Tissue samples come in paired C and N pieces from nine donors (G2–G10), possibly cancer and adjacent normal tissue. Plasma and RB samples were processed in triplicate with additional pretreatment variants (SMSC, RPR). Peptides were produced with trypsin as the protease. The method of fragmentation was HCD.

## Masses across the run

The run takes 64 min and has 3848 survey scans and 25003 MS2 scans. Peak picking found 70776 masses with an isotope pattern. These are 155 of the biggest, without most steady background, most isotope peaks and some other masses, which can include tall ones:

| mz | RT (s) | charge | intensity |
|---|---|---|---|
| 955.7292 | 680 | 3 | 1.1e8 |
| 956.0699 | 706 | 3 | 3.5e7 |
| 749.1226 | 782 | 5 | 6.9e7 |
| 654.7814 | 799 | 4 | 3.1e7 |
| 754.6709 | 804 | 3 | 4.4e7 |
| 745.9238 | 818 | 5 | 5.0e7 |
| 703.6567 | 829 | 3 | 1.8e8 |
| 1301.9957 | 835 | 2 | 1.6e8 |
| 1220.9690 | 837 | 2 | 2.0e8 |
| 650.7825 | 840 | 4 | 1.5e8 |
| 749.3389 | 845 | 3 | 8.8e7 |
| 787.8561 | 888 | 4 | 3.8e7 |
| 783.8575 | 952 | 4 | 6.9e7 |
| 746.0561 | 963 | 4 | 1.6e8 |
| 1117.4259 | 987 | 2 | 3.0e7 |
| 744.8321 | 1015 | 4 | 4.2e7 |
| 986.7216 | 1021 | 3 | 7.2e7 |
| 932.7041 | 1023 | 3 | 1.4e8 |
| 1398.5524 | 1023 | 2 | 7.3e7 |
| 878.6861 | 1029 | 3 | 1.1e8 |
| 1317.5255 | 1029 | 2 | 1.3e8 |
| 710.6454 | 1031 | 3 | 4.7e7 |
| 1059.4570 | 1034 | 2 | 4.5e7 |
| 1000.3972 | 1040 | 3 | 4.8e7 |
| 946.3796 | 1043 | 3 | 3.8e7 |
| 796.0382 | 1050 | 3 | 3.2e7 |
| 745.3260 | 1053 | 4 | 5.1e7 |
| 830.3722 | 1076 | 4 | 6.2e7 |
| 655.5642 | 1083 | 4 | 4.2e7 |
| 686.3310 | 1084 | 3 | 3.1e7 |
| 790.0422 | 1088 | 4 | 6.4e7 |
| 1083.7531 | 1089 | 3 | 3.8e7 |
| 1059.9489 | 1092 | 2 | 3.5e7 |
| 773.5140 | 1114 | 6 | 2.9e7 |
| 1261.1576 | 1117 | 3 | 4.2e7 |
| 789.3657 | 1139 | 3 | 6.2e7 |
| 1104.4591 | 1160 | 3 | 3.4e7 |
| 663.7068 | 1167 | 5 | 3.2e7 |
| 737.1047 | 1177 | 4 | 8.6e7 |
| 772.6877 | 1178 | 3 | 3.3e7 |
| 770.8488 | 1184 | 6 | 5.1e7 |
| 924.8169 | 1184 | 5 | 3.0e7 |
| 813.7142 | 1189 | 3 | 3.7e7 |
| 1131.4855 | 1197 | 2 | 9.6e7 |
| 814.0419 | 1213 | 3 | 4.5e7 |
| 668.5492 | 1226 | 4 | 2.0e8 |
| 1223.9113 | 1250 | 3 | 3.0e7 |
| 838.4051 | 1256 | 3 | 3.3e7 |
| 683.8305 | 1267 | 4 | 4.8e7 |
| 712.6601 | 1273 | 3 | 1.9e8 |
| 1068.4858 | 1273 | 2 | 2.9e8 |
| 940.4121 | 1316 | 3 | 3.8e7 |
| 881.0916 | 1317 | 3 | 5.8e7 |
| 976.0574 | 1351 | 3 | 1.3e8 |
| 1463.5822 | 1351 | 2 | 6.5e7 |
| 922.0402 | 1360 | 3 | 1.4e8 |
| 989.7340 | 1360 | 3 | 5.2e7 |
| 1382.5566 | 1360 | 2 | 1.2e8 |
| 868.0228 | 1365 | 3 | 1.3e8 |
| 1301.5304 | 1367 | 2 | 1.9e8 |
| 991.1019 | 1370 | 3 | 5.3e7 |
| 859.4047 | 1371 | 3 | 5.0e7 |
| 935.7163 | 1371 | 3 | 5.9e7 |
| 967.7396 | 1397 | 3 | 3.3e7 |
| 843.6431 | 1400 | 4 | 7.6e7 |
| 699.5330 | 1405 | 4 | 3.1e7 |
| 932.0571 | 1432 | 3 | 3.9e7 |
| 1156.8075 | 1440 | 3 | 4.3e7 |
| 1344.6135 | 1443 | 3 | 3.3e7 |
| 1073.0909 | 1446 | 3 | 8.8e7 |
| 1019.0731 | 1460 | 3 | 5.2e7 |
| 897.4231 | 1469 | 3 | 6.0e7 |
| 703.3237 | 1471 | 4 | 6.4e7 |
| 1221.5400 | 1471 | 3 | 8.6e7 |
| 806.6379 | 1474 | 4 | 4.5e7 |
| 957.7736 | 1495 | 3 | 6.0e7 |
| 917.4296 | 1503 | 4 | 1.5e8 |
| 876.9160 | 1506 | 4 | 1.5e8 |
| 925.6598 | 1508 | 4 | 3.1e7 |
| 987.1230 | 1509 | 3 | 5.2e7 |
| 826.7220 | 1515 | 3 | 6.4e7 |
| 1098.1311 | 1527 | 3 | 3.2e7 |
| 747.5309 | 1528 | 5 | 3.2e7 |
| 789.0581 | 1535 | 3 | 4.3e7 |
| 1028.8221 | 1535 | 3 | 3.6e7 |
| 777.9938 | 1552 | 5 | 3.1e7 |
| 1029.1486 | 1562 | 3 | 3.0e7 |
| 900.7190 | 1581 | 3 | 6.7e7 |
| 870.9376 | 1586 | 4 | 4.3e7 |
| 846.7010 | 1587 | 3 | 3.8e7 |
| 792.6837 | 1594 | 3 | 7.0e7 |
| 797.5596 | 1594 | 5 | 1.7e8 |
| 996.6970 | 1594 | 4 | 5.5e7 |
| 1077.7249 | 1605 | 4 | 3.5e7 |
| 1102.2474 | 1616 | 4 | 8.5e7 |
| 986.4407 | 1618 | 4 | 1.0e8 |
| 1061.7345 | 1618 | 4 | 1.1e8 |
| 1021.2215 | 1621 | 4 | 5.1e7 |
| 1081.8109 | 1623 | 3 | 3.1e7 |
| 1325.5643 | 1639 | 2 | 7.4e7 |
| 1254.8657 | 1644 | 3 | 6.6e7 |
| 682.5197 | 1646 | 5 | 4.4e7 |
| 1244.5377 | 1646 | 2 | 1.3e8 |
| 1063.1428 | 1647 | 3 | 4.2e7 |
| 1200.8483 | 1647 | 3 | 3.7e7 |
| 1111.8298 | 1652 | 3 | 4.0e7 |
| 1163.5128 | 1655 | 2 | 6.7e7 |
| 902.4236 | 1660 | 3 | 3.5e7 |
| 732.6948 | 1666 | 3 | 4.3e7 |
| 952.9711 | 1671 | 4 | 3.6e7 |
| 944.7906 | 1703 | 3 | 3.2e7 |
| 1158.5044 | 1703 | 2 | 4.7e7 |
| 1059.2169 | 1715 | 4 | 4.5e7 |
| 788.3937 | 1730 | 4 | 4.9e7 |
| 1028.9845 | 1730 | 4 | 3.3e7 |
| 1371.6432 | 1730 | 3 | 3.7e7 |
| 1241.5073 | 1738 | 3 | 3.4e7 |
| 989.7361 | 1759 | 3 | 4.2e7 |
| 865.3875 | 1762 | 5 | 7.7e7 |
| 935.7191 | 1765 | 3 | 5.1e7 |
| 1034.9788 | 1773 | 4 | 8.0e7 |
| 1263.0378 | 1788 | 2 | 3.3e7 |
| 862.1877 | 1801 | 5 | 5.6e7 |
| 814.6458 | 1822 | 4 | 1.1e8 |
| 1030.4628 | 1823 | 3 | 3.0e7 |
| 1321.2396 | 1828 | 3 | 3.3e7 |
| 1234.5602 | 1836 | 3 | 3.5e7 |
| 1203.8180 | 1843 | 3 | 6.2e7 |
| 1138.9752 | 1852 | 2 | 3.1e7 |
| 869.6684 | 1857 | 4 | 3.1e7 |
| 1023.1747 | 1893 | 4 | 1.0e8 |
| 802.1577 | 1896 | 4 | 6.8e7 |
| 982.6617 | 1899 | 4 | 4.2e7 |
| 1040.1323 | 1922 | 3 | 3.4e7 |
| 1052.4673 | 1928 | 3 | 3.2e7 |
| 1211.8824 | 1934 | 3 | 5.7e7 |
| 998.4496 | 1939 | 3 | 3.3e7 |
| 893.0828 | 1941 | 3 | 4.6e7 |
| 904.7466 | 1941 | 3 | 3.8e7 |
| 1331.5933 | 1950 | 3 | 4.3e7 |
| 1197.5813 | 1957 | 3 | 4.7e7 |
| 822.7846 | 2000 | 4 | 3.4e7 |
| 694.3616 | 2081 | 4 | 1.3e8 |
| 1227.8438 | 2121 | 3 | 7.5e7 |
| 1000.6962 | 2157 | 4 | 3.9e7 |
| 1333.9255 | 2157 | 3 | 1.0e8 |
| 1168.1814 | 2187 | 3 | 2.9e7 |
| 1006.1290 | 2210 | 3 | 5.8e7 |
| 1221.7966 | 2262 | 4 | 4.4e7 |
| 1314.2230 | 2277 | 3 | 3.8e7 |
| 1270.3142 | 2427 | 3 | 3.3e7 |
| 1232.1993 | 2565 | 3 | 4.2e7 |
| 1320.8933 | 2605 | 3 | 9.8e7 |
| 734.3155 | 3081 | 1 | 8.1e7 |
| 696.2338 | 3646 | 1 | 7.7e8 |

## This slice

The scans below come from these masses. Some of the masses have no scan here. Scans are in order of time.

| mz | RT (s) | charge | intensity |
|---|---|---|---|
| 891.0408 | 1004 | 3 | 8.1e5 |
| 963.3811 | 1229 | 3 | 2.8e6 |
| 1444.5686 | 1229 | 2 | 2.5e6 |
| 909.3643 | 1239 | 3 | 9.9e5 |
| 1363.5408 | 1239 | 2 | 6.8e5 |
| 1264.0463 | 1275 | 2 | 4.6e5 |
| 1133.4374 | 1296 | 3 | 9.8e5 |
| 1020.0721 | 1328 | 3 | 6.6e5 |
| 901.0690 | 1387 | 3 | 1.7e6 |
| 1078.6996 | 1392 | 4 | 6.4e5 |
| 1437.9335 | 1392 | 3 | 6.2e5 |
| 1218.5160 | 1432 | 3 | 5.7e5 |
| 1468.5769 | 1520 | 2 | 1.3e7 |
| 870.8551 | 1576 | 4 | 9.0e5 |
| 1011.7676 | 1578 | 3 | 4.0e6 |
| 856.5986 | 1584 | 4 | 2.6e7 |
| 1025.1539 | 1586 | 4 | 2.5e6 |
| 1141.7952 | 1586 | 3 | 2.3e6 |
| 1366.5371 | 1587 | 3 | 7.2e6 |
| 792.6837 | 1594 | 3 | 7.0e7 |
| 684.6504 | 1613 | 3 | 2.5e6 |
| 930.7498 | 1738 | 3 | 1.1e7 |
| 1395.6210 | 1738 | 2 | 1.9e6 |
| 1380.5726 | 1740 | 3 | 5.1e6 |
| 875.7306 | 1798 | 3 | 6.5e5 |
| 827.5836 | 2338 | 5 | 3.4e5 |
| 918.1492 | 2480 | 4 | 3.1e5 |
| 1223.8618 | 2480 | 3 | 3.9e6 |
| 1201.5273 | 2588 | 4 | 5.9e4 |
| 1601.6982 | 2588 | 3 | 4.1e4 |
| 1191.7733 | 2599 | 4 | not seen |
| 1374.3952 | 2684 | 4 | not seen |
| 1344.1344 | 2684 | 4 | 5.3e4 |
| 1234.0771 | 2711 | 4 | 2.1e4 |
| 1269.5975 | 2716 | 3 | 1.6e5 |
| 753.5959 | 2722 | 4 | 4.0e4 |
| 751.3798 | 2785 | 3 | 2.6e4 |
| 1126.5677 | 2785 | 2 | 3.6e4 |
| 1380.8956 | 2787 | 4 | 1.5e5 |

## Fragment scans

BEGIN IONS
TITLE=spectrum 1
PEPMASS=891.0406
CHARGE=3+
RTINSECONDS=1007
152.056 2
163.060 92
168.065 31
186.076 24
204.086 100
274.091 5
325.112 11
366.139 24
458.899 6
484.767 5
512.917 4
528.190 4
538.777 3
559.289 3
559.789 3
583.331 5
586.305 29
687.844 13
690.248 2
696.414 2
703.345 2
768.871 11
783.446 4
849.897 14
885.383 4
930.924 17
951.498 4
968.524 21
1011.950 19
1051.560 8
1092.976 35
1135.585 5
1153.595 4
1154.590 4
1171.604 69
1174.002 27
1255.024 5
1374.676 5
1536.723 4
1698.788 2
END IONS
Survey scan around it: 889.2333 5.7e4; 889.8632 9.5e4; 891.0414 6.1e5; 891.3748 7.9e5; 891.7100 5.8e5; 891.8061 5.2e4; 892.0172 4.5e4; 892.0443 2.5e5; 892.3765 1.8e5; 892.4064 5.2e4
Interpreted peaks: 583.331: y5 | 696.414: y6 +I | 783.446: y7 +S | 168.065: HexNAc-2H2O oxonium | 186.076: HexNAc-H2O oxonium | 204.086: HexNAc oxonium | 366.139: HexHexNAc oxonium | 458.899: Y2+++ | 484.767: Y0++ | 512.917: Y3+++ | 528.190: Hex2HexNAc oxonium | 586.305: Y1++ | 687.844: Y2++ | 768.871: Y3++ | 849.897: Y4++ | 930.924: Y5++ | 968.524: Y0 | 1171.604: Y1 | 1374.676: Y2 | 1536.723: Y3 | 1698.788: Y4
Suggested sequence: NASIGLHTR with an N-glycan of about 1703 Da, composition not settled
Confidence: 0.90
Could also be: none close

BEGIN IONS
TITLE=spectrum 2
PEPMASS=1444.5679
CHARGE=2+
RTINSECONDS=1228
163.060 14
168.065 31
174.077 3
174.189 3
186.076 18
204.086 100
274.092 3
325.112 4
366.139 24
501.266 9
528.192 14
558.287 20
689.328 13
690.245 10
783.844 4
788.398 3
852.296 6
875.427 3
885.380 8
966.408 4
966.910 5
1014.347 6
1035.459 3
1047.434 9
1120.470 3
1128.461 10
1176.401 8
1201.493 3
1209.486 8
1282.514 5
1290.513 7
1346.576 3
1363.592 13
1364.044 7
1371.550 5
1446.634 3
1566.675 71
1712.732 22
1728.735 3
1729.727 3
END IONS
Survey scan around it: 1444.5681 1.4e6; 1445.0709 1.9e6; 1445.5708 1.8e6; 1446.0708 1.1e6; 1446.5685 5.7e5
Interpreted peaks: 501.266: y4 | 558.287: y5 +G | 689.328: y6 +M | 788.398: y7 +V | 875.427: y8 +S | 1035.459: y9 +C[Carbamidomethyl] | 168.065: HexNAc-2H2O oxonium | 186.076: HexNAc-H2O oxonium | 204.086: HexNAc oxonium | 366.139: HexHexNAc oxonium | 528.192: Hex2HexNAc oxonium | 783.844: Y1++ | 885.380: Y2++ | 966.408: Y3++ | 1047.434: Y4++ | 1128.461: Y5++ | 1363.592: Y0 | 1566.675: Y1 | 1712.732: Y1+Fuc | 966.910: Y3++ M+1
Suggested sequence: DVNC[Carbamidomethyl]SVMGPQEK, glycosylated (about 1525 Da of glycan, composition uncertain)
Confidence: 0.90
Could also be: none close

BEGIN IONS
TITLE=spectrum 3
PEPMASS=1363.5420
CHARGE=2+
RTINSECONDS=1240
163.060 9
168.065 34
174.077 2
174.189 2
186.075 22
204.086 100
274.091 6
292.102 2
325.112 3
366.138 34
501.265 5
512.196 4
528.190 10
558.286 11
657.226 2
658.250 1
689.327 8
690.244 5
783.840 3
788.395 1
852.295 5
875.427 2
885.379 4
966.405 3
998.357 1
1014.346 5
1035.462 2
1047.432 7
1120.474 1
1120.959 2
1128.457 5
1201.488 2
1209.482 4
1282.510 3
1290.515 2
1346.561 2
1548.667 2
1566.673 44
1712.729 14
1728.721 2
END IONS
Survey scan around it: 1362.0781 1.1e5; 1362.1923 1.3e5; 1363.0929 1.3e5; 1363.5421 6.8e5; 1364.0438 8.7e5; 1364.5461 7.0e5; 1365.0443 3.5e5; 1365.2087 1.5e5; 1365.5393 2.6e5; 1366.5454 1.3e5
Interpreted peaks: 501.265: y4 | 558.286: y5 +G | 689.327: y6 +M | 788.395: y7 +V | 875.427: y8 +S | 1035.462: y9 +C[Carbamidomethyl] | 658.250: b6-NH3 | 168.065: HexNAc-2H2O oxonium | 186.075: HexNAc-H2O oxonium | 204.086: HexNAc oxonium | 366.138: HexHexNAc oxonium | 512.196: HexHexNAcFuc oxonium | 528.190: Hex2HexNAc oxonium | 783.840: Y1++ | 885.379: Y2++ | 966.405: Y3++ | 1047.432: Y4++ | 1128.457: Y5++ | 1566.673: Y1 | 1712.729: Y1+Fuc
Suggested sequence: DVNC[Carbamidomethyl]SVMGPQEK plus an N-glycan near 1362 Da; its composition is open
Confidence: 0.90
Could also be: none close

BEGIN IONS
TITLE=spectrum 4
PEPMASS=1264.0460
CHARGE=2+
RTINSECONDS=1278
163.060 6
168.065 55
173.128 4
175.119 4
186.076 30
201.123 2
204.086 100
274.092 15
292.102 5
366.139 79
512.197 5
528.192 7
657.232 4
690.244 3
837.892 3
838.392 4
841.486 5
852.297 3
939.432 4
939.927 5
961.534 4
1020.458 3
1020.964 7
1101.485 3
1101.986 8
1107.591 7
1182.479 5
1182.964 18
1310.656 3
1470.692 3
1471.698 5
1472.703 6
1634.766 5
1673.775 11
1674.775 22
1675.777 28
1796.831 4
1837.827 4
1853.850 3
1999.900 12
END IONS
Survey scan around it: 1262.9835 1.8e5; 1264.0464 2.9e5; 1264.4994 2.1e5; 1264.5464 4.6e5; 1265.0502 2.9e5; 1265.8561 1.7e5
Interpreted peaks: none
Suggested sequence: no peptide assigned

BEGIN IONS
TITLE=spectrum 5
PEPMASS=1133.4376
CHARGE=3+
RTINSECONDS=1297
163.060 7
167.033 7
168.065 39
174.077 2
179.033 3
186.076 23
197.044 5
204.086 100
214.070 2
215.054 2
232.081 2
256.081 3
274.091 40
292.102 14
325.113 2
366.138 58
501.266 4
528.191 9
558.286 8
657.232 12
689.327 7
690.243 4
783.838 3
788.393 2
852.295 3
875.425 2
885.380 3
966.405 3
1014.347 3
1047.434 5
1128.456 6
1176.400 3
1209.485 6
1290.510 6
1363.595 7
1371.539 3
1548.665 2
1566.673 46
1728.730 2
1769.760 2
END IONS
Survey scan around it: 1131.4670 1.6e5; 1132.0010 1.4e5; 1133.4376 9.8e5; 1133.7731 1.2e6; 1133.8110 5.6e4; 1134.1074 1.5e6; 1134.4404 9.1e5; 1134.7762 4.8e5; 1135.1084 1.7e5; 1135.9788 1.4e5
Interpreted peaks: none
Suggested sequence: unidentified

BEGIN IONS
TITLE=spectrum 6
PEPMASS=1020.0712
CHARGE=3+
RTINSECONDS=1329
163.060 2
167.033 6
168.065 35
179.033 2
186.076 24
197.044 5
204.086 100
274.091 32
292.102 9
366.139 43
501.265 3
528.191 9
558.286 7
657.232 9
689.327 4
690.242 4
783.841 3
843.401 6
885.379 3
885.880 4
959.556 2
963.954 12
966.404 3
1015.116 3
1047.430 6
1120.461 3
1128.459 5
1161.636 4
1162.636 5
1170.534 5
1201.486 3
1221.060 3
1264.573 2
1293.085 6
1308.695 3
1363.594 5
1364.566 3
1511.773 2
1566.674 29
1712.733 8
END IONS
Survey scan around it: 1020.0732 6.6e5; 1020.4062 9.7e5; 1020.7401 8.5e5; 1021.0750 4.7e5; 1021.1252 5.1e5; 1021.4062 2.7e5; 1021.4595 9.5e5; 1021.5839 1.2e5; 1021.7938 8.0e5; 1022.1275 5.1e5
Interpreted peaks: 501.265: y4 | 558.286: y5 +G | 689.327: y6 +M | 168.065: HexNAc-2H2O oxonium | 186.076: HexNAc-H2O oxonium | 204.086: HexNAc oxonium | 274.091: NeuAc-H2O oxonium | 292.102: NeuAc oxonium | 366.139: HexHexNAc oxonium | 528.191: Hex2HexNAc oxonium | 657.232: HexHexNAcNeuAc oxonium | 783.841: Y1++ | 885.379: Y2++ | 966.404: Y3++ | 1047.430: Y4++ | 1128.459: Y5++ | 1363.594: Y0 | 1566.674: Y1 | 1712.733: Y1+Fuc | 885.880: Y2++ M+1
Suggested sequence: DVN[Glycan:HexNAc3Hex4Fuc1NeuAc1]C[Carbamidomethyl]SVMGPQEK
Confidence: 0.90
Could also be: none close

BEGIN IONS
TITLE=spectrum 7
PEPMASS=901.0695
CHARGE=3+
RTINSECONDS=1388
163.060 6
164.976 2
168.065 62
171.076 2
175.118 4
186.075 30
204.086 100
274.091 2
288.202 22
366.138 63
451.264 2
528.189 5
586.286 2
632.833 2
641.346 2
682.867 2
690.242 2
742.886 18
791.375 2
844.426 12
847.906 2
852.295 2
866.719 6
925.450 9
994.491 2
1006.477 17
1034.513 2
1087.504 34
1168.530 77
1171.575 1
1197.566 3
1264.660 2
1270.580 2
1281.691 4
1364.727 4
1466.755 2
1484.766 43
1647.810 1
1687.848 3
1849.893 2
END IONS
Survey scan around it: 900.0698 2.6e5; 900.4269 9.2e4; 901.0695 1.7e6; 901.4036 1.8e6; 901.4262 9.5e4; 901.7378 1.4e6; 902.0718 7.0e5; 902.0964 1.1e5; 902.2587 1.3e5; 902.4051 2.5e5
Interpreted peaks: 175.118: y1 +R | 288.202: y2 +I | 451.264: b4 | 994.491: b10 | 168.065: HexNAc-2H2O oxonium | 186.075: HexNAc-H2O oxonium | 204.086: HexNAc oxonium | 366.138: HexHexNAc oxonium | 528.189: Hex2HexNAc oxonium | 641.346: Y0++ | 742.886: Y1++ | 844.426: Y2++ | 925.450: Y3++ | 1006.477: Y4++ | 1087.504: Y5++ | 1281.691: Y0 | 1484.766: Y1 | 1687.848: Y2 | 1849.893: Y3
Suggested sequence: ITVHGNGSLDIR with an N-glycan of about 1420 Da, composition not settled
Confidence: 0.90
Could also be: none close

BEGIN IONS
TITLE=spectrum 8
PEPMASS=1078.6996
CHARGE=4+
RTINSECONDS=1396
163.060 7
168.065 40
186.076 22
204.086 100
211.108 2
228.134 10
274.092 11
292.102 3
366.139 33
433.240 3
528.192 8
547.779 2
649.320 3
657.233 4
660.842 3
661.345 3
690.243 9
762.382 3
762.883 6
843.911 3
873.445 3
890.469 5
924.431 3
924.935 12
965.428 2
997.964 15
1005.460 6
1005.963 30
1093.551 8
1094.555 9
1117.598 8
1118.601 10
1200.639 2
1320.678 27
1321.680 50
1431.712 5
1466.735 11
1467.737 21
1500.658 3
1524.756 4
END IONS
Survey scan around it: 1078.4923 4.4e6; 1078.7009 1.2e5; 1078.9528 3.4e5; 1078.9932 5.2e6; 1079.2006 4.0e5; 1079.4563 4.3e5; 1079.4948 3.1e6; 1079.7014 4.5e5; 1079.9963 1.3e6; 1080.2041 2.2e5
Interpreted peaks: 433.240: y4 | 890.469: y8 | 228.134: b2 +VQ | 873.445: y8-NH3 | 211.108: b2-NH3 | 168.065: HexNAc-2H2O oxonium | 186.076: HexNAc-H2O oxonium | 204.086: HexNAc oxonium | 274.092: NeuAc-H2O oxonium | 292.102: NeuAc oxonium | 366.139: HexHexNAc oxonium | 528.192: Hex2HexNAc oxonium | 657.233: HexHexNAcNeuAc oxonium | 660.842: Y1++ | 762.382: Y2++ | 924.431: Y4++ | 1005.460: Y5++ | 1117.598: Y0 | 1320.678: Y1 | 1466.735: Y1+Fuc | 661.345: Y1++ M+1 | 762.883: Y2++ M+1 | 1118.601: Y0 M+1
Suggested sequence: VQPFNVTQGK plus an N-glycan near 3194 Da; its composition is open
Confidence: 0.90
Could also be: none close

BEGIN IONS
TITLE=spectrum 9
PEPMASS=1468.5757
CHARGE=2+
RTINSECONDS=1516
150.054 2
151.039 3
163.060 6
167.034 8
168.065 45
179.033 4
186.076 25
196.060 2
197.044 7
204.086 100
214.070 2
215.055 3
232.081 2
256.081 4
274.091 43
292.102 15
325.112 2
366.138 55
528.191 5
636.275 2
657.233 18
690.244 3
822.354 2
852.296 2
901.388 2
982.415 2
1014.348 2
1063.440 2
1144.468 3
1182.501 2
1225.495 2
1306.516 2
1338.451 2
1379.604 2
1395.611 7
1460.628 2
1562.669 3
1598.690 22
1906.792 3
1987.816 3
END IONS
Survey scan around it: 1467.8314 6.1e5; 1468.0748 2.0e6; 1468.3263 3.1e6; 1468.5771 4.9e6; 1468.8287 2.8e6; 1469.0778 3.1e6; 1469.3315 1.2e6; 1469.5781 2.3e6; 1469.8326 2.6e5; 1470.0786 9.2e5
Interpreted peaks: 636.275: y5 | 822.354: y6 +W | 1182.501: y9 +SC[Carbamidomethyl]L | 168.065: HexNAc-2H2O oxonium | 186.076: HexNAc-H2O oxonium | 204.086: HexNAc oxonium | 366.138: HexHexNAc oxonium | 528.191: Hex2HexNAc oxonium | 901.388: Y2++ | 982.415: Y3++ | 1063.440: Y4++ | 1144.468: Y5++ | 1395.611: Y0 | 1598.690: Y1
Suggested sequence: NVSC[Carbamidomethyl]LWC[Carbamidomethyl]NTNK with an N-glycan of about 1541 Da, composition not settled
Confidence: 0.90
Could also be: none close

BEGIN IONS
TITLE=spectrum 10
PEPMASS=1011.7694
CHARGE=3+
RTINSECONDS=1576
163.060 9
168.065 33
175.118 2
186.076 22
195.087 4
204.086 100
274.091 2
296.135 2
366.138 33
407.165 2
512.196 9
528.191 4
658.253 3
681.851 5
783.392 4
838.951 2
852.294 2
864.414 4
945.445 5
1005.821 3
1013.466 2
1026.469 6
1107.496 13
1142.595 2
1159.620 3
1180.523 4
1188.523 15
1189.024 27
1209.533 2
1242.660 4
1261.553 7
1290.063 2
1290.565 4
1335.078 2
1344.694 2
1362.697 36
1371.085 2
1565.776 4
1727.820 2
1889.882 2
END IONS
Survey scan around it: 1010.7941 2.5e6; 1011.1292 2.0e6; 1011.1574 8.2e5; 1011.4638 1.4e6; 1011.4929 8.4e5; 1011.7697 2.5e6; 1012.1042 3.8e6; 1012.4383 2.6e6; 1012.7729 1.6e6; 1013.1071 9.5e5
Interpreted peaks: 175.118: y1 +R | 195.087: b2 +GH | 296.135: b3 +T | 168.065: HexNAc-2H2O oxonium | 186.076: HexNAc-H2O oxonium | 204.086: HexNAc oxonium | 366.138: HexHexNAc oxonium | 512.196: HexHexNAcFuc oxonium | 528.191: Hex2HexNAc oxonium | 681.851: Y1++ | 783.392: Y2++ | 864.414: Y3++ | 945.445: Y4++ | 1026.469: Y5++ | 1159.620: Y0 | 1362.697: Y1 | 1565.776: Y2 | 1727.820: Y3 | 1889.882: Y4
Suggested sequence: GHTLTLNFTR, glycosylated (about 1874 Da of glycan, composition uncertain)
Confidence: 0.90
Could also be: none close

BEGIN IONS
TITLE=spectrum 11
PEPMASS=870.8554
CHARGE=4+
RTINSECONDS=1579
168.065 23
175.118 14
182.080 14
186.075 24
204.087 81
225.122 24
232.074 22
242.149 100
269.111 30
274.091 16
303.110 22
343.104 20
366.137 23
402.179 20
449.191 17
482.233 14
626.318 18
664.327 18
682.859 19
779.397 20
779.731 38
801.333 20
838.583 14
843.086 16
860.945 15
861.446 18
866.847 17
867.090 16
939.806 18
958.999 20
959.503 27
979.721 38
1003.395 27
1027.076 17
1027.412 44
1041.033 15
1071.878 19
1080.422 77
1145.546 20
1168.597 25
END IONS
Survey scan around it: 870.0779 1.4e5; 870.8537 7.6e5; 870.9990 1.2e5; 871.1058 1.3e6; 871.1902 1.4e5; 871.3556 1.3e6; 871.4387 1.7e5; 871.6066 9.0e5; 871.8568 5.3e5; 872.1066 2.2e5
Interpreted peaks: 175.118: y1 +R | 449.191: y3 +NC[Carbamidomethyl] | 801.333: y6 +GTH[Carbamidomethyl] | 979.721: y24+++ | 1003.395: y25+++ +A | 1027.076: y26+++ +A | 1080.422: y27+++ +C[Carbamidomethyl] | 242.149: b2 +IQ | 402.179: b3 +C[Carbamidomethyl] | 225.122: b2-NH3 | 303.110: int C[Carbamidomethyl]AA | 1027.412: y26+++ M+1
Suggested sequence: IQC[Carbamidomethyl]AAGYEQSEHNVC[Carbamidomethyl]QDIDEC[Carbamidomethyl]TAGTH[Carbamidomethyl]NC[Carbamidomethyl]R
Confidence: 0.35
Could also be: none close

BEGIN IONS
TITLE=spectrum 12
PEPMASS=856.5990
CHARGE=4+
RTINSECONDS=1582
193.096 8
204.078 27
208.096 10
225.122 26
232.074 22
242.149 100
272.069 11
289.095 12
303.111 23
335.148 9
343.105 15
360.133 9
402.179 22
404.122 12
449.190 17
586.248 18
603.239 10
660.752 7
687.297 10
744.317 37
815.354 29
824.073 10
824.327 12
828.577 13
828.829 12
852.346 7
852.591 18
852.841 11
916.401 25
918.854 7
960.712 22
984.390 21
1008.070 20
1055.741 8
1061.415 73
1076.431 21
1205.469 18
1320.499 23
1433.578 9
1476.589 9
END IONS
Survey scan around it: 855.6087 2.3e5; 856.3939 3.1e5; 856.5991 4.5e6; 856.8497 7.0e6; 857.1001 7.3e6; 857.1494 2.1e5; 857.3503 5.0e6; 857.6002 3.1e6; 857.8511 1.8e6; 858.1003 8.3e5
Interpreted peaks: 335.148: y2 +C[Carbamidomethyl]R | 449.190: y3 +N | 586.248: y4 +H | 687.297: y5 +T | 744.317: y6 +G | 815.354: y7 +A | 916.401: y8 +T | 1076.431: y9 +C[Carbamidomethyl] | 1205.469: y10 +E | 603.239: y10++ | 1320.499: y11 +D | 660.752: y11++ | 1433.578: y12 +I | 918.854: y15++ +C[Carbamidomethyl]QD | 960.712: y24+++ | 984.390: y25+++ +A | 1008.070: y26+++ +A | 1061.415: y27+++ +C[Carbamidomethyl] | 242.149: b2 +IQ | 402.179: b3 +C[Carbamidomethyl] | 225.122: b2-NH3 | 852.346: precursor-NH3++++ | 204.078: int C[Carbamidomethyl]A-CO | 232.074: int C[Carbamidomethyl]A | 289.095: int QC[Carbamidomethyl] | 303.111: int C[Carbamidomethyl]AA | 360.133: int QC[Carbamidomethyl]A | 404.122: int C[Carbamidomethyl]QD | 852.591: precursor-NH3++++ M+1 | 852.841: precursor-NH3++++ M+2
Suggested sequence: IQC[Carbamidomethyl]AAGYEQSEHNVC[Carbamidomethyl]QDIDEC[Carbamidomethyl]TAGTHNC[Carbamidomethyl]R
Confidence: 0.99
Could also be: none close

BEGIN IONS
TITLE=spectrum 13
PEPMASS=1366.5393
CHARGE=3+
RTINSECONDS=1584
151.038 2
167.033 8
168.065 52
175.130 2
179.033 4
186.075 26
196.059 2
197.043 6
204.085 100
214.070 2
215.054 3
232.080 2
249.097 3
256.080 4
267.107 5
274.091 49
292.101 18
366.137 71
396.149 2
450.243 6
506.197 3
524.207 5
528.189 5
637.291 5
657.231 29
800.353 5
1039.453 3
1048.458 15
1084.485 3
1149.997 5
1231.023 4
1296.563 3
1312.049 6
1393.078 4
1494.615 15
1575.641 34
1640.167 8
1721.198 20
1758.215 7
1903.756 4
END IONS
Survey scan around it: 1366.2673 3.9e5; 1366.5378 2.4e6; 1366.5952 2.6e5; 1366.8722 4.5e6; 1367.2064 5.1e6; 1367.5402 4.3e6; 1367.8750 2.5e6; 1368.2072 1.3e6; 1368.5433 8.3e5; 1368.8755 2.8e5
Interpreted peaks: 450.243: y3 +FQR | 267.107: b2 +EH | 396.149: b3 +E | 524.207: b5 +GA | 637.291: b6 +I | 800.353: b7 +Y | 249.097: b2-H2O | 506.197: b5-H2O | 168.065: HexNAc-2H2O oxonium | 186.075: HexNAc-H2O oxonium | 204.085: HexNAc oxonium | 274.091: NeuAc-H2O oxonium | 292.101: NeuAc oxonium | 366.137: HexHexNAc oxonium | 528.189: Hex2HexNAc oxonium | 657.231: HexHexNAcNeuAc oxonium | 1048.458: Y1++ | 1149.997: Y2++ | 1231.023: Y3++ | 1312.049: Y4++ | 1393.078: Y5++
Suggested sequence: EHEGAIYPDN[Glycan:HexNAc4Hex5NeuAc2]TTDFQR
Confidence: 0.90
Could also be: none close

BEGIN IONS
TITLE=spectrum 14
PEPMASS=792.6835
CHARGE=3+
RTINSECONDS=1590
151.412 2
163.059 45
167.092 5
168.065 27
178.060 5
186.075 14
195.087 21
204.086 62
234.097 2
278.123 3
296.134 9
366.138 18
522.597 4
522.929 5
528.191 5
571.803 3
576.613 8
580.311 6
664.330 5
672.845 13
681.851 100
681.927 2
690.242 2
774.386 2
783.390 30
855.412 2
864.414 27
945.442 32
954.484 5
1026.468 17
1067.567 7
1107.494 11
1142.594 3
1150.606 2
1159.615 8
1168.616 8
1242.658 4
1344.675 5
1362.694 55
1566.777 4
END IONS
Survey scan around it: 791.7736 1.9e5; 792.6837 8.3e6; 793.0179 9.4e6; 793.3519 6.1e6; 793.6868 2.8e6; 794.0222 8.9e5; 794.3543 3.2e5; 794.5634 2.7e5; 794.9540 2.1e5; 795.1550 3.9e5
Interpreted peaks: 195.087: b2 +GH | 296.134: b3 +T | 278.123: b3-H2O | 167.092: a2 | 168.065: HexNAc-2H2O oxonium | 186.075: HexNAc-H2O oxonium | 204.086: HexNAc oxonium | 366.138: HexHexNAc oxonium | 522.597: Y2+++ | 528.191: Hex2HexNAc oxonium | 576.613: Y3+++ | 580.311: Y0++ | 681.851: Y1++ | 783.390: Y2++ | 864.414: Y3++ | 945.442: Y4++ | 1026.468: Y5++ | 1159.615: Y0 | 1362.694: Y1 | 522.929: Y2+++ M+1
Suggested sequence: GHTLTLN[Glycan:HexNAc2Hex5]FTR
Confidence: 0.90
Could also be: none close

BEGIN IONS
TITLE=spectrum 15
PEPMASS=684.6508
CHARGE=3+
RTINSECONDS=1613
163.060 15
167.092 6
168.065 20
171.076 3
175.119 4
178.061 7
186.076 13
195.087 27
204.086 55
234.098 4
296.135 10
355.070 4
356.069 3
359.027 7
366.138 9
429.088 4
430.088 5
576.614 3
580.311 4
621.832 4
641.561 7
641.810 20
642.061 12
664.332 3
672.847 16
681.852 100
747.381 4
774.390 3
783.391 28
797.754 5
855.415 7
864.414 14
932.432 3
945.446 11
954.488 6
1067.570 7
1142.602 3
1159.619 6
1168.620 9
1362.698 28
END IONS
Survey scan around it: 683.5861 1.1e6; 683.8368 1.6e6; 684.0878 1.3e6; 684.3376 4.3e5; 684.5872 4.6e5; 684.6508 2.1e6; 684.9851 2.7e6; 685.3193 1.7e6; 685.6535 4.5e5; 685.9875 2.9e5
Interpreted peaks: 175.119: y1 +R | 195.087: b2 +GH | 296.135: b3 +T | 167.092: a2 | 168.065: HexNAc-2H2O oxonium | 186.076: HexNAc-H2O oxonium | 204.086: HexNAc oxonium | 366.138: HexHexNAc oxonium | 576.614: Y3+++ | 580.311: Y0++ | 681.852: Y1++ | 783.391: Y2++ | 864.414: Y3++ | 945.446: Y4++ | 1159.619: Y0 | 1362.698: Y1
Suggested sequence: GHTLTLN[Glycan:HexNAc2Hex3]FTR
Confidence: 0.90
Could also be: none close

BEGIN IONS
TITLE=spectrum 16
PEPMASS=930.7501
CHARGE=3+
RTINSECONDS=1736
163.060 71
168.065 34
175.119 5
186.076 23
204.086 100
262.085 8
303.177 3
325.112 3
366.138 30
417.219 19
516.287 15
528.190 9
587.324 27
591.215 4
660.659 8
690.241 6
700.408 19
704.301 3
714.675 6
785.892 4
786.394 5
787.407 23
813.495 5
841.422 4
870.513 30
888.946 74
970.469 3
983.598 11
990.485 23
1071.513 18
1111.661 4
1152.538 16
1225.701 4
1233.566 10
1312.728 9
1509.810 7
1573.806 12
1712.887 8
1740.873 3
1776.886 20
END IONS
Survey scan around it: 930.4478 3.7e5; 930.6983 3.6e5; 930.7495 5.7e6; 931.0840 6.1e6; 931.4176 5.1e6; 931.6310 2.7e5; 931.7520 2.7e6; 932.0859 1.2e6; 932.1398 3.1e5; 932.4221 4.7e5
Interpreted peaks: 175.119: y1 +R | 303.177: y2 +Q | 417.219: y3 +N | 516.287: y4 +V | 587.324: y5 +A | 700.408: y6 +L | 813.495: y7 +L | 870.513: y8 +G | 983.598: y9 +L | 1111.661: y10 +Q | 1225.701: y11 +N | 1312.728: y12 +S | 262.085: b2 +NM[Oxidation] | 591.215: b5 +SNQ | 704.301: b6 +L | 970.469: b9-NH3 | 168.065: HexNAc-2H2O oxonium | 186.076: HexNAc-H2O oxonium | 204.086: HexNAc oxonium | 366.138: HexHexNAc oxonium | 528.190: Hex2HexNAc oxonium | 660.659: Y2+++ | 714.675: Y3+++ | 787.407: Y0++ | 888.946: Y1++ | 990.485: Y2++ | 1071.513: Y3++ | 1152.538: Y4++ | 1233.566: Y5++ | 1573.806: Y0 | 1776.886: Y1
Suggested sequence: N[Glycan:HexNAc2Hex5]M[Oxidation]SNQLGLLAVNQR
Confidence: 0.90
Could also be: none close

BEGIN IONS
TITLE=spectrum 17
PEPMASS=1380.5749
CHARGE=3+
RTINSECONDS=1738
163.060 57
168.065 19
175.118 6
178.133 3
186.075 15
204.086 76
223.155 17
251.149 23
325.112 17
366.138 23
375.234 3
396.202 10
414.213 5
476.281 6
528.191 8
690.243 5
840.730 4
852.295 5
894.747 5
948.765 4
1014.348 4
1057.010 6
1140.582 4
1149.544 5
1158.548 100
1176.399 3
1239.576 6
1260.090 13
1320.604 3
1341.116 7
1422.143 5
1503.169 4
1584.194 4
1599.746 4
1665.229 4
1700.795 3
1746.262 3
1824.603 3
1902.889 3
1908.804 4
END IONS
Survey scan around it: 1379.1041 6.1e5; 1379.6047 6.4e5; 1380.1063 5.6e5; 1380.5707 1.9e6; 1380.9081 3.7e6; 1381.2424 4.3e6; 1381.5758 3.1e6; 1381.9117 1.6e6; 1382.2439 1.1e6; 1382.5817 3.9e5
Interpreted peaks: 175.118: y1 +R | 375.234: y3 +SL | 476.281: y4 +T | 251.149: b2 +HL | 414.213: b3 +Y | 396.202: b3-H2O | 223.155: a2 | 168.065: HexNAc-2H2O oxonium | 186.075: HexNAc-H2O oxonium | 204.086: HexNAc oxonium | 366.138: HexHexNAc oxonium | 528.191: Hex2HexNAc oxonium | 1057.010: Y0++ | 1158.548: Y1++ | 1260.090: Y2++ | 1341.116: Y3++ | 1422.143: Y4++ | 1503.169: Y5++
Suggested sequence: HLYTTTGGETDFTN[Glycan:HexNAc2Hex10]VTSLR
Confidence: 0.90
Could also be: none close

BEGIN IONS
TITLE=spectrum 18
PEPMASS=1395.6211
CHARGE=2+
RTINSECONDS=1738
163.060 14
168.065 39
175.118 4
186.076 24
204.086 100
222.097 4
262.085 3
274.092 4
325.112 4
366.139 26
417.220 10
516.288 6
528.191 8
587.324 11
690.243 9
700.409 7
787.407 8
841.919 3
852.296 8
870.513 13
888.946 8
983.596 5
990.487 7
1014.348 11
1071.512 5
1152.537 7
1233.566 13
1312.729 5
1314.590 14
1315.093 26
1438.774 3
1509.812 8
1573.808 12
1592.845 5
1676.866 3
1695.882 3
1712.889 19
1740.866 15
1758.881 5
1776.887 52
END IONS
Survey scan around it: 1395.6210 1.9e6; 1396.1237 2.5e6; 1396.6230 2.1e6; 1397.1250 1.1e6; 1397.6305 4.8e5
Interpreted peaks: 175.118: y1 +R | 417.220: y3 +NQ | 516.288: y4 +V | 587.324: y5 +A | 700.409: y6 +L | 870.513: y8 +GL | 983.596: y9 +L | 1312.729: y12 +SNQ | 262.085: b2 +NM[Oxidation] | 168.065: HexNAc-2H2O oxonium | 186.076: HexNAc-H2O oxonium | 204.086: HexNAc oxonium | 366.139: HexHexNAc oxonium | 528.191: Hex2HexNAc oxonium | 787.407: Y0++ | 888.946: Y1++ | 990.487: Y2++ | 1071.512: Y3++ | 1152.537: Y4++ | 1233.566: Y5++ | 1573.808: Y0 | 1776.887: Y1
Suggested sequence: NM[Oxidation]SNQLGLLAVNQR with an N-glycan of about 1216 Da, composition not settled
Confidence: 0.90
Could also be: none close

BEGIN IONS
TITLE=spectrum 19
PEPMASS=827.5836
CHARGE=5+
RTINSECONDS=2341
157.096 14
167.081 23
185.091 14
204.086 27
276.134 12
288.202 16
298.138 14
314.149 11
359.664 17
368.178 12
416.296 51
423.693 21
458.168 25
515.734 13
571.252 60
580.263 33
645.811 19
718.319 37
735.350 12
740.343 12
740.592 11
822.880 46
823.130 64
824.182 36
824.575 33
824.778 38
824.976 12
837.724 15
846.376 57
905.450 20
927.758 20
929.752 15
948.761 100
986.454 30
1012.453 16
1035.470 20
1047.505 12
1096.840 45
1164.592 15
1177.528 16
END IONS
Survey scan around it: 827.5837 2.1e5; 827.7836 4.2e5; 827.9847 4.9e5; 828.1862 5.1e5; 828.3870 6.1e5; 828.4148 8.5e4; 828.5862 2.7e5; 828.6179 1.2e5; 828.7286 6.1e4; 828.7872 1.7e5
Interpreted peaks: 416.296: y3 +IRK | 905.450: y7 | 1047.505: y17++ | 837.724: y21+++ | 929.752: y23+++ +M[Oxidation]E | 948.761: y24+++ +G | 986.454: y25+++ +L | 1035.470: y26+++ +F | 1096.840: y28+++ +PS | 458.168: b4 | 571.252: b5 +L | 718.319: b6 +F | 846.376: b7 +Q | 1177.528: b10 +PSF | 1012.453: b9-H2O | 824.182: precursor-NH3^5 | 157.096: int PS-CO | 167.081: int PS-H2O | 185.091: int PS | 276.134: int FQ | 298.138: int PEA
Suggested sequence: C[Carbamidomethyl]PEALFQPSFLGM[Oxidation]ESC[Carbamidomethyl]GIHETTFNSIMKC[Carbamidomethyl]DVDIRK
Confidence: 0.85
Could also be: none close

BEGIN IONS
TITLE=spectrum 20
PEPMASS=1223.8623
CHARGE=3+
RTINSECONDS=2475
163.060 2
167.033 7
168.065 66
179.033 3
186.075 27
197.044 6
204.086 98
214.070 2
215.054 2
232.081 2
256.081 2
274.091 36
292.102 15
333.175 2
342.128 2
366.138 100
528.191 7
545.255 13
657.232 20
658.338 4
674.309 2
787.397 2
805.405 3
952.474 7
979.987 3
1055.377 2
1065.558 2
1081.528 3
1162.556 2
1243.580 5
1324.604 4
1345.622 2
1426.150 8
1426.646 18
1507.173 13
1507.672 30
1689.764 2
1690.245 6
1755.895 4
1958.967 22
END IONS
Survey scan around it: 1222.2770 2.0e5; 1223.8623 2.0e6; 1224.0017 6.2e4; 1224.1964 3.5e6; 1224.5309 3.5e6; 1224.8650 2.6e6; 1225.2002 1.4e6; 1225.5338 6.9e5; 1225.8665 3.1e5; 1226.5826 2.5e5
Interpreted peaks: 333.175: y3 +EGK | 545.255: y5 +PD | 658.338: y6 +L | 805.405: y7 +F | 952.474: y8 +F | 1065.558: y9 +I | 674.309: b7-NH3 | 787.397: b8-NH3 | 1081.528: b10-NH3 | 168.065: HexNAc-2H2O oxonium | 186.075: HexNAc-H2O oxonium | 204.086: HexNAc oxonium | 274.091: NeuAc-H2O oxonium | 292.102: NeuAc oxonium | 366.138: HexHexNAc oxonium | 528.191: Hex2HexNAc oxonium | 657.232: HexHexNAcNeuAc oxonium | 979.987: Y1++ | 1162.556: Y3++ | 1243.580: Y4++ | 1324.604: Y5++ | 1755.895: Y0 | 1958.967: Y1 | 342.128: int PDE
Suggested sequence: YLGN[Glycan:HexNAc4Hex5NeuAc1]ATAIFFLPDEGK
Confidence: 0.90
Could also be: none close

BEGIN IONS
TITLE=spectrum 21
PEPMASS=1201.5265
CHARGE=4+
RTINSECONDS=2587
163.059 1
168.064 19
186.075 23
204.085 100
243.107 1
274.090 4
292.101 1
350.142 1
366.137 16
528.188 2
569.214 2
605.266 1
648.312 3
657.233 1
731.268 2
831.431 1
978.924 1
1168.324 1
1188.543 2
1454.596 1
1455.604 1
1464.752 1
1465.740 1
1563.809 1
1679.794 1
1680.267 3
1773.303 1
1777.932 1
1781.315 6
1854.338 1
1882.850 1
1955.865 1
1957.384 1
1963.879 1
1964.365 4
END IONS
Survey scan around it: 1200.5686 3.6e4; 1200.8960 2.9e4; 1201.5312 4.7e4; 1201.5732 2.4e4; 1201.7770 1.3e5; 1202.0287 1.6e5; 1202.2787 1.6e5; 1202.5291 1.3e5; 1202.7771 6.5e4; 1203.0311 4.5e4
Interpreted peaks: none
Suggested sequence: unidentified

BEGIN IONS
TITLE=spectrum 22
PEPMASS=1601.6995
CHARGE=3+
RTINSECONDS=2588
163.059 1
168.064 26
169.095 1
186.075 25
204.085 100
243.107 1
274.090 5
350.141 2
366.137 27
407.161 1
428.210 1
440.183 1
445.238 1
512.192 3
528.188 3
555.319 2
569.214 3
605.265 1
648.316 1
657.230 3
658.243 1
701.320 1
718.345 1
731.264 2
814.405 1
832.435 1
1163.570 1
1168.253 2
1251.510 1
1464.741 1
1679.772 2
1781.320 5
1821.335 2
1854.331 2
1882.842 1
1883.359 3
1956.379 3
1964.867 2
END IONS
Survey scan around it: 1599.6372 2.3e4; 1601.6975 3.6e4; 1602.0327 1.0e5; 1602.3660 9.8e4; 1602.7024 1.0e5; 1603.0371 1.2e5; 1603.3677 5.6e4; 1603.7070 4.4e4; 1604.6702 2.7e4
Interpreted peaks: none
Suggested sequence: none found

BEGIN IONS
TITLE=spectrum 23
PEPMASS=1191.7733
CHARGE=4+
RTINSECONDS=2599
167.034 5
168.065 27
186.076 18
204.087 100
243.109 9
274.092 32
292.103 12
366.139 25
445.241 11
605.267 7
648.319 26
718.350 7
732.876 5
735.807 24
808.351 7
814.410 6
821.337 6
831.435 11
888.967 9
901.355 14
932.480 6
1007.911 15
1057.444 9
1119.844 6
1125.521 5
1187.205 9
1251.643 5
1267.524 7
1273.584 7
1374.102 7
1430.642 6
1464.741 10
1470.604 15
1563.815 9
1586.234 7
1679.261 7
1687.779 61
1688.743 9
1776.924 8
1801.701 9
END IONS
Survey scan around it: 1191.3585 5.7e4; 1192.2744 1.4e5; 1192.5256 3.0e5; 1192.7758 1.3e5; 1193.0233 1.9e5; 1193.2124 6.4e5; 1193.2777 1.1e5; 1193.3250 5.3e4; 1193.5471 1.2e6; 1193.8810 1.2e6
Interpreted peaks: 445.241: y4 | 243.109: b2 +NQ | 605.267: b5 +NTF | 718.350: b6 +L | 831.435: b7 +L | 932.480: b8 +T | 1251.643: b11 +TFA | 1464.741: b13 +NV | 1563.815: b14 +V | 1776.924: b16 +NV | 814.410: b7-NH3 | 168.065: HexNAc-2H2O oxonium | 186.076: HexNAc-H2O oxonium | 204.087: HexNAc oxonium | 366.139: HexHexNAc oxonium | 1125.521: Y1+++ | 1586.234: Y0++ | 1687.779: Y1++
Suggested sequence: NQNTFLLTTFANVVNVC[Carbamidomethyl]GNPNM[Oxidation]TC[Carbamidomethyl]PSNK plus an N-glycan near 1591 Da; its composition is open, taking the precursor as the M+2 isotope peak
Confidence: 0.90
Could also be: none close

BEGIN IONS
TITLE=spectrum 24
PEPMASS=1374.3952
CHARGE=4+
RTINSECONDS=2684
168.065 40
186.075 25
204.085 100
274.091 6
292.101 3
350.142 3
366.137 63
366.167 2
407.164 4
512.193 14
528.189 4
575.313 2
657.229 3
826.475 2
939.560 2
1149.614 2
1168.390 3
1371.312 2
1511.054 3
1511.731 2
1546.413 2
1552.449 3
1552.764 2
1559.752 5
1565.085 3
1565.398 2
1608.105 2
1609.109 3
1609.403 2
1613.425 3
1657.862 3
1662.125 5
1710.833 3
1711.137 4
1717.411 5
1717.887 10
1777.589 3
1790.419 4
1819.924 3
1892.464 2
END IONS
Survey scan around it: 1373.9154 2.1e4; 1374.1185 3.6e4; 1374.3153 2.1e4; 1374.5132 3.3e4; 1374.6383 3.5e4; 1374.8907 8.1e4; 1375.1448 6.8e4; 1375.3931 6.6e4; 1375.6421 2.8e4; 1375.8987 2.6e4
Interpreted peaks: none
Suggested sequence: unknown

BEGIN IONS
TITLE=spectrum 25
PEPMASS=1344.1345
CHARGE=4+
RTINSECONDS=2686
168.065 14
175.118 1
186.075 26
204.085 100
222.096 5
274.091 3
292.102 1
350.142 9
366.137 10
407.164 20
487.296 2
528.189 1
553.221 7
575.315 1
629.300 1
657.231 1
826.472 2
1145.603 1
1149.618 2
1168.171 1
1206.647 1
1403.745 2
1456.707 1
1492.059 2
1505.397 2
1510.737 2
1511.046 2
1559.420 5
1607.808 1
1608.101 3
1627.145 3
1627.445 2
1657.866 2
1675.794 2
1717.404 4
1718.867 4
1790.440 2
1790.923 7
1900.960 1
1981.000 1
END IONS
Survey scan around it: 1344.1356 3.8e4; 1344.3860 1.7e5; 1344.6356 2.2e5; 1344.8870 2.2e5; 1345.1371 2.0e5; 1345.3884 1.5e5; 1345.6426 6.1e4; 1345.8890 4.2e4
Interpreted peaks: none
Suggested sequence: not identified

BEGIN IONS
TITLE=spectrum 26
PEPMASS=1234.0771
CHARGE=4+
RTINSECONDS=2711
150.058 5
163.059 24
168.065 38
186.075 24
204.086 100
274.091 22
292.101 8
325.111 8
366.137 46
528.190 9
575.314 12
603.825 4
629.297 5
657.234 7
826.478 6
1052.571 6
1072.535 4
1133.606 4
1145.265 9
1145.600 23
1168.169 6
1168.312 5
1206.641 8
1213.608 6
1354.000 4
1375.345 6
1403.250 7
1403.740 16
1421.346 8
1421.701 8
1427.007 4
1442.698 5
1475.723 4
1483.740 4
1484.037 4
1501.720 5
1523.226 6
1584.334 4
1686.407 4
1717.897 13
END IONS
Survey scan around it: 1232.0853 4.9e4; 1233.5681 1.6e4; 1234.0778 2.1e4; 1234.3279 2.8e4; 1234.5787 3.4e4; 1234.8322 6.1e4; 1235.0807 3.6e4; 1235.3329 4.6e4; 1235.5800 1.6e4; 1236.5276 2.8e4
Interpreted peaks: none
Suggested sequence: no confident match

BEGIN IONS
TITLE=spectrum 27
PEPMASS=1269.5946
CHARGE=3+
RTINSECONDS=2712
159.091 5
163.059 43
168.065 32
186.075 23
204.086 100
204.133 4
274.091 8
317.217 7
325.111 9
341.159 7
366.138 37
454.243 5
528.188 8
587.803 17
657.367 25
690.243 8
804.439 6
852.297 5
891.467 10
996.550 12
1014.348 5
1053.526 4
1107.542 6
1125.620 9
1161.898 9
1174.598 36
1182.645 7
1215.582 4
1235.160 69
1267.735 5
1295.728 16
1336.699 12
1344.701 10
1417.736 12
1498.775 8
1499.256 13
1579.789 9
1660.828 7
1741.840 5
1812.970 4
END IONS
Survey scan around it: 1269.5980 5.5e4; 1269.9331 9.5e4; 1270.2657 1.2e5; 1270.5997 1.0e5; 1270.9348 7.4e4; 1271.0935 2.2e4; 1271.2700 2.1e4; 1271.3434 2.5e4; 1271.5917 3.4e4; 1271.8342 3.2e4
Interpreted peaks: 204.133: y2 +GK | 317.217: y3 +L | 657.367: y6 +PGW | 804.439: y7 +F | 891.467: y8 +S | 1174.598: y10 +PW | 587.803: y10++ | 1344.701: y12 +GL | 168.065: HexNAc-2H2O oxonium | 186.075: HexNAc-H2O oxonium | 204.086: HexNAc oxonium | 366.138: HexHexNAc oxonium | 528.188: Hex2HexNAc oxonium | 1053.526: Y5+++ | 1235.160: Y1++ | 1336.699: Y2++ | 1417.736: Y3++ | 1579.789: Y5++ | 341.159: int PGW | 454.243: int GLPW | 159.091: imm(W)
Suggested sequence: RNPNITLIGLPWSFPGWLGK carrying about 1541 Da of N-glycan of unsettled composition
Confidence: 0.90
Could also be: none close

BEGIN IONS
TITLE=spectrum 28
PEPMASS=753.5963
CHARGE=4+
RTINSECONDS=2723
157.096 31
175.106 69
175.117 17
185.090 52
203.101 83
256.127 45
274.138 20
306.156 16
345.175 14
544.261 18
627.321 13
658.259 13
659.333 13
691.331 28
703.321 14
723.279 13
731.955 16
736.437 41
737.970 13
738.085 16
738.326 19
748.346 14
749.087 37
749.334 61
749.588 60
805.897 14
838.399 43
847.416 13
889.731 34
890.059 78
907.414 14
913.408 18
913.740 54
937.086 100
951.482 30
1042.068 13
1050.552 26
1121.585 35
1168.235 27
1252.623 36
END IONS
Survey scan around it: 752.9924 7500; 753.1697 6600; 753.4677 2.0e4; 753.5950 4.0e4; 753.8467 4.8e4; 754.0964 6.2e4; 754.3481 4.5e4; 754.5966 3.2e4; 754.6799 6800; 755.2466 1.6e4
Interpreted peaks: 175.117: y1 +R | 306.156: y2 +M | 544.261: y4 +HT | 691.331: y5 +F | 838.399: y6 +F | 951.482: y7 +L | 1050.552: y8 +V | 1121.585: y9 +A | 1252.623: y10 +M | 889.731: y24+++ | 913.408: y25+++ +A | 937.086: y26+++ +A | 203.101: b2 +TT | 274.138: b3 +A | 345.175: b4 +A | 185.090: b2-H2O | 256.127: b3-H2O | 175.106: a2 | 749.087: precursor-H2O++++ | 749.334: precursor-NH3++++ | 749.588: precursor-NH3++++ M+1 | 890.059: y24+++ M+1 | 913.740: y25+++ M+1
Suggested sequence: TTAAGSGHPTSC[Carbamidomethyl]C[Carbamidomethyl]SAAEIMAVLFFHTMR
Confidence: 0.90
Could also be: none close

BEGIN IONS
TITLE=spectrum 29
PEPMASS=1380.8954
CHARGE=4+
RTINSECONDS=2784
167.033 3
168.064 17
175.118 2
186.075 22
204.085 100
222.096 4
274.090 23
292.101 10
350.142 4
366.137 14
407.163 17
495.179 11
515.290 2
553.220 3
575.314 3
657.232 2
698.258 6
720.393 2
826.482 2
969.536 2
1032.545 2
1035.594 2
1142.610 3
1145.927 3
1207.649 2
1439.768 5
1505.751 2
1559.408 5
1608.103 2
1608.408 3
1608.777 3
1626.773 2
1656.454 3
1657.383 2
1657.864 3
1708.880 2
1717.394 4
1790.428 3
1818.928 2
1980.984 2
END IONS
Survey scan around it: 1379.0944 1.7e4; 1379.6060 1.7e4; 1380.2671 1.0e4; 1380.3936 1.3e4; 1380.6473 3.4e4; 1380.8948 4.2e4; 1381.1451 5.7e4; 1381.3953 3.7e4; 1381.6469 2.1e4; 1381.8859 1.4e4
Interpreted peaks: none
Suggested sequence: unidentified

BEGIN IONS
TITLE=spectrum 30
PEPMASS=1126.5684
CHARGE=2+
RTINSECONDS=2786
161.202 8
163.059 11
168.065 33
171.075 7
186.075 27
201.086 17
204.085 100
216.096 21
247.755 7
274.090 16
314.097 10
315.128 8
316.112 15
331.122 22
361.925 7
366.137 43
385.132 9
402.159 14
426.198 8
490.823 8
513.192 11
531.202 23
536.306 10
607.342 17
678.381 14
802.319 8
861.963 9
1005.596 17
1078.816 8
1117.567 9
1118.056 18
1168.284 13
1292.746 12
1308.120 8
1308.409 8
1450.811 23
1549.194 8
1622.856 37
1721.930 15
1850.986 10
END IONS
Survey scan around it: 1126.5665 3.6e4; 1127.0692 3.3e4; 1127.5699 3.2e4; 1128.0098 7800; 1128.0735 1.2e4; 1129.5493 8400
Interpreted peaks: 536.306: y4 | 607.342: y5 +A | 678.381: y6 +A | 1005.596: y9 +TLL | 1292.746: y12 +TSV | 1450.811: y14 +GT | 1622.856: y16 +GD | 1721.930: y17 +V | 1850.986: y18 +E | 216.096: b2 +SQ | 331.122: b3 +D | 402.159: b4 +A | 531.202: b5 +E | 802.319: b8 +VGD | 314.097: b3-NH3 | 385.132: b4-NH3 | 513.192: b5-H2O | 1117.567: precursor-H2O++ | 1118.056: precursor-NH3++ | 201.086: int AE | 315.128: int QDA | 316.112: int DAE
Suggested sequence: SQDAEVGDGTTSVTLLAAEFLK
Confidence: 0.99
Could also be: none close

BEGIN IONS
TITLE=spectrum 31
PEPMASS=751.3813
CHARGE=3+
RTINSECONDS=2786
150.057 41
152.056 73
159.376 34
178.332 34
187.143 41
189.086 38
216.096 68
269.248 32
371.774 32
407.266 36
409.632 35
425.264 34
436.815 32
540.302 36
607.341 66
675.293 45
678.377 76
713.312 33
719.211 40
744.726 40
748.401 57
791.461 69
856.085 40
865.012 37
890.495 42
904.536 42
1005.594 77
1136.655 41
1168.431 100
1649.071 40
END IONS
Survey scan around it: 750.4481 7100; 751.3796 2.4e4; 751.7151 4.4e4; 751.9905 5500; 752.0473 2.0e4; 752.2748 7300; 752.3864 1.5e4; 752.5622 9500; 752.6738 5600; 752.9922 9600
The same neutral mass as scan 30, at another charge and at about the same time. Shared peaks include that scan's b2, y5, y6 and y9.
Interpreted peaks: 407.266: y3 +FLK | 607.341: y5 +AE | 678.377: y6 +A | 791.461: y7 +L | 904.536: y8 +L | 1005.594: y9 +T | 216.096: b2 +SQ
Suggested sequence: SQDAEVGDGTTSVTLLAAEFLK
Confidence: 0.90
Could also be: none close

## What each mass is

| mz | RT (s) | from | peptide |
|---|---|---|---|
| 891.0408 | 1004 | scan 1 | NASIGLHTR carrying about 1703 Da of N-glycan of unsettled composition |
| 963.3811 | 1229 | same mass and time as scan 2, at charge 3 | DVNC[Carbamidomethyl]SVMGPQEK, glycosylated (about 1525 Da of glycan, composition uncertain) |
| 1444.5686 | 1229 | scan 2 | DVNC[Carbamidomethyl]SVMGPQEK plus an N-glycan near 1525 Da; its composition is open |
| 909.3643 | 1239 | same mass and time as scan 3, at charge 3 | DVNC[Carbamidomethyl]SVMGPQEK with an N-glycan of about 1362 Da, composition not settled |
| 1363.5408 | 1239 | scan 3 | DVNC[Carbamidomethyl]SVMGPQEK carrying about 1362 Da of N-glycan of unsettled composition |
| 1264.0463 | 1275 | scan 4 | unknown |
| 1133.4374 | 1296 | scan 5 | unknown |
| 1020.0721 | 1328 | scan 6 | DVN[Glycan:HexNAc3Hex4Fuc1NeuAc1]C[Carbamidomethyl]SVMGPQEK |
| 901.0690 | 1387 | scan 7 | ITVHGNGSLDIR plus an N-glycan near 1420 Da; its composition is open |
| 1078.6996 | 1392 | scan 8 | VQPFNVTQGK plus an N-glycan near 3194 Da; its composition is open |
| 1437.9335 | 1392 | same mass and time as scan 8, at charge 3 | VQPFNVTQGK carrying about 3194 Da of N-glycan of unsettled composition |
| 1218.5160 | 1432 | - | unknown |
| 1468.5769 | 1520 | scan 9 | NVSC[Carbamidomethyl]LWC[Carbamidomethyl]NTNK plus an N-glycan near 1541 Da; its composition is open |
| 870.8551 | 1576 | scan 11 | IQC[Carbamidomethyl]AAGYEQSEHNVC[Carbamidomethyl]QDIDEC[Carbamidomethyl]TAGTH[Carbamidomethyl]NC[Carbamidomethyl]R (only a guess) |
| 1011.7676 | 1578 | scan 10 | GHTLTLNFTR plus an N-glycan near 1874 Da; its composition is open |
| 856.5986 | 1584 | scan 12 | IQC[Carbamidomethyl]AAGYEQSEHNVC[Carbamidomethyl]QDIDEC[Carbamidomethyl]TAGTHNC[Carbamidomethyl]R |
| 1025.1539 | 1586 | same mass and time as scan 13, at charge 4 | EHEGAIYPDN[Glycan:HexNAc4Hex5NeuAc2]TTDFQR |
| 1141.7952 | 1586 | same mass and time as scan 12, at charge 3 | IQC[Carbamidomethyl]AAGYEQSEHNVC[Carbamidomethyl]QDIDEC[Carbamidomethyl]TAGTHNC[Carbamidomethyl]R |
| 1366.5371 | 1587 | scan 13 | EHEGAIYPDN[Glycan:HexNAc4Hex5NeuAc2]TTDFQR |
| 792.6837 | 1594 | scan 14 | GHTLTLN[Glycan:HexNAc2Hex5]FTR |
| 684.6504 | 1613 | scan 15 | GHTLTLN[Glycan:HexNAc2Hex3]FTR |
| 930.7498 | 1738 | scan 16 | N[Glycan:HexNAc2Hex5]M[Oxidation]SNQLGLLAVNQR |
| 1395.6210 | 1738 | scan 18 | NM[Oxidation]SNQLGLLAVNQR with an N-glycan of about 1216 Da, composition not settled |
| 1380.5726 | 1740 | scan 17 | HLYTTTGGETDFTN[Glycan:HexNAc2Hex10]VTSLR |
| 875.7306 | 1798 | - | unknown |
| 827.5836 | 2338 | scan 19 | C[Carbamidomethyl]PEALFQPSFLGM[Oxidation]ESC[Carbamidomethyl]GIHETTFNSIMKC[Carbamidomethyl]DVDIRK |
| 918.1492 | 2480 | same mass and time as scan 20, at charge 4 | YLGN[Glycan:HexNAc4Hex5NeuAc1]ATAIFFLPDEGK |
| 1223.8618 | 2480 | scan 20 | YLGN[Glycan:HexNAc4Hex5NeuAc1]ATAIFFLPDEGK |
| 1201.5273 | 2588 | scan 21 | unknown |
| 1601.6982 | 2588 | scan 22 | unknown |
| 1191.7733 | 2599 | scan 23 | NQNTFLLTTFANVVNVC[Carbamidomethyl]GNPNM[Oxidation]TC[Carbamidomethyl]PSNK with an N-glycan of about 1591 Da, composition not settled, taking the precursor as the M+2 isotope peak |
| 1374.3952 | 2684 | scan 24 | unknown |
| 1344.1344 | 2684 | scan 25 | unknown |
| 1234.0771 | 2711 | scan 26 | unknown |
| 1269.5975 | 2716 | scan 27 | RNPNITLIGLPWSFPGWLGK plus an N-glycan near 1541 Da; its composition is open |
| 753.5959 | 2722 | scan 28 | TTAAGSGHPTSC[Carbamidomethyl]C[Carbamidomethyl]SAAEIMAVLFFHTMR |
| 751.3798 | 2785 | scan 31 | SQDAEVGDGTTSVTLLAAEFLK |
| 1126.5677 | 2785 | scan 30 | SQDAEVGDGTTSVTLLAAEFLK |
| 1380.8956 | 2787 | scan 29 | unknown |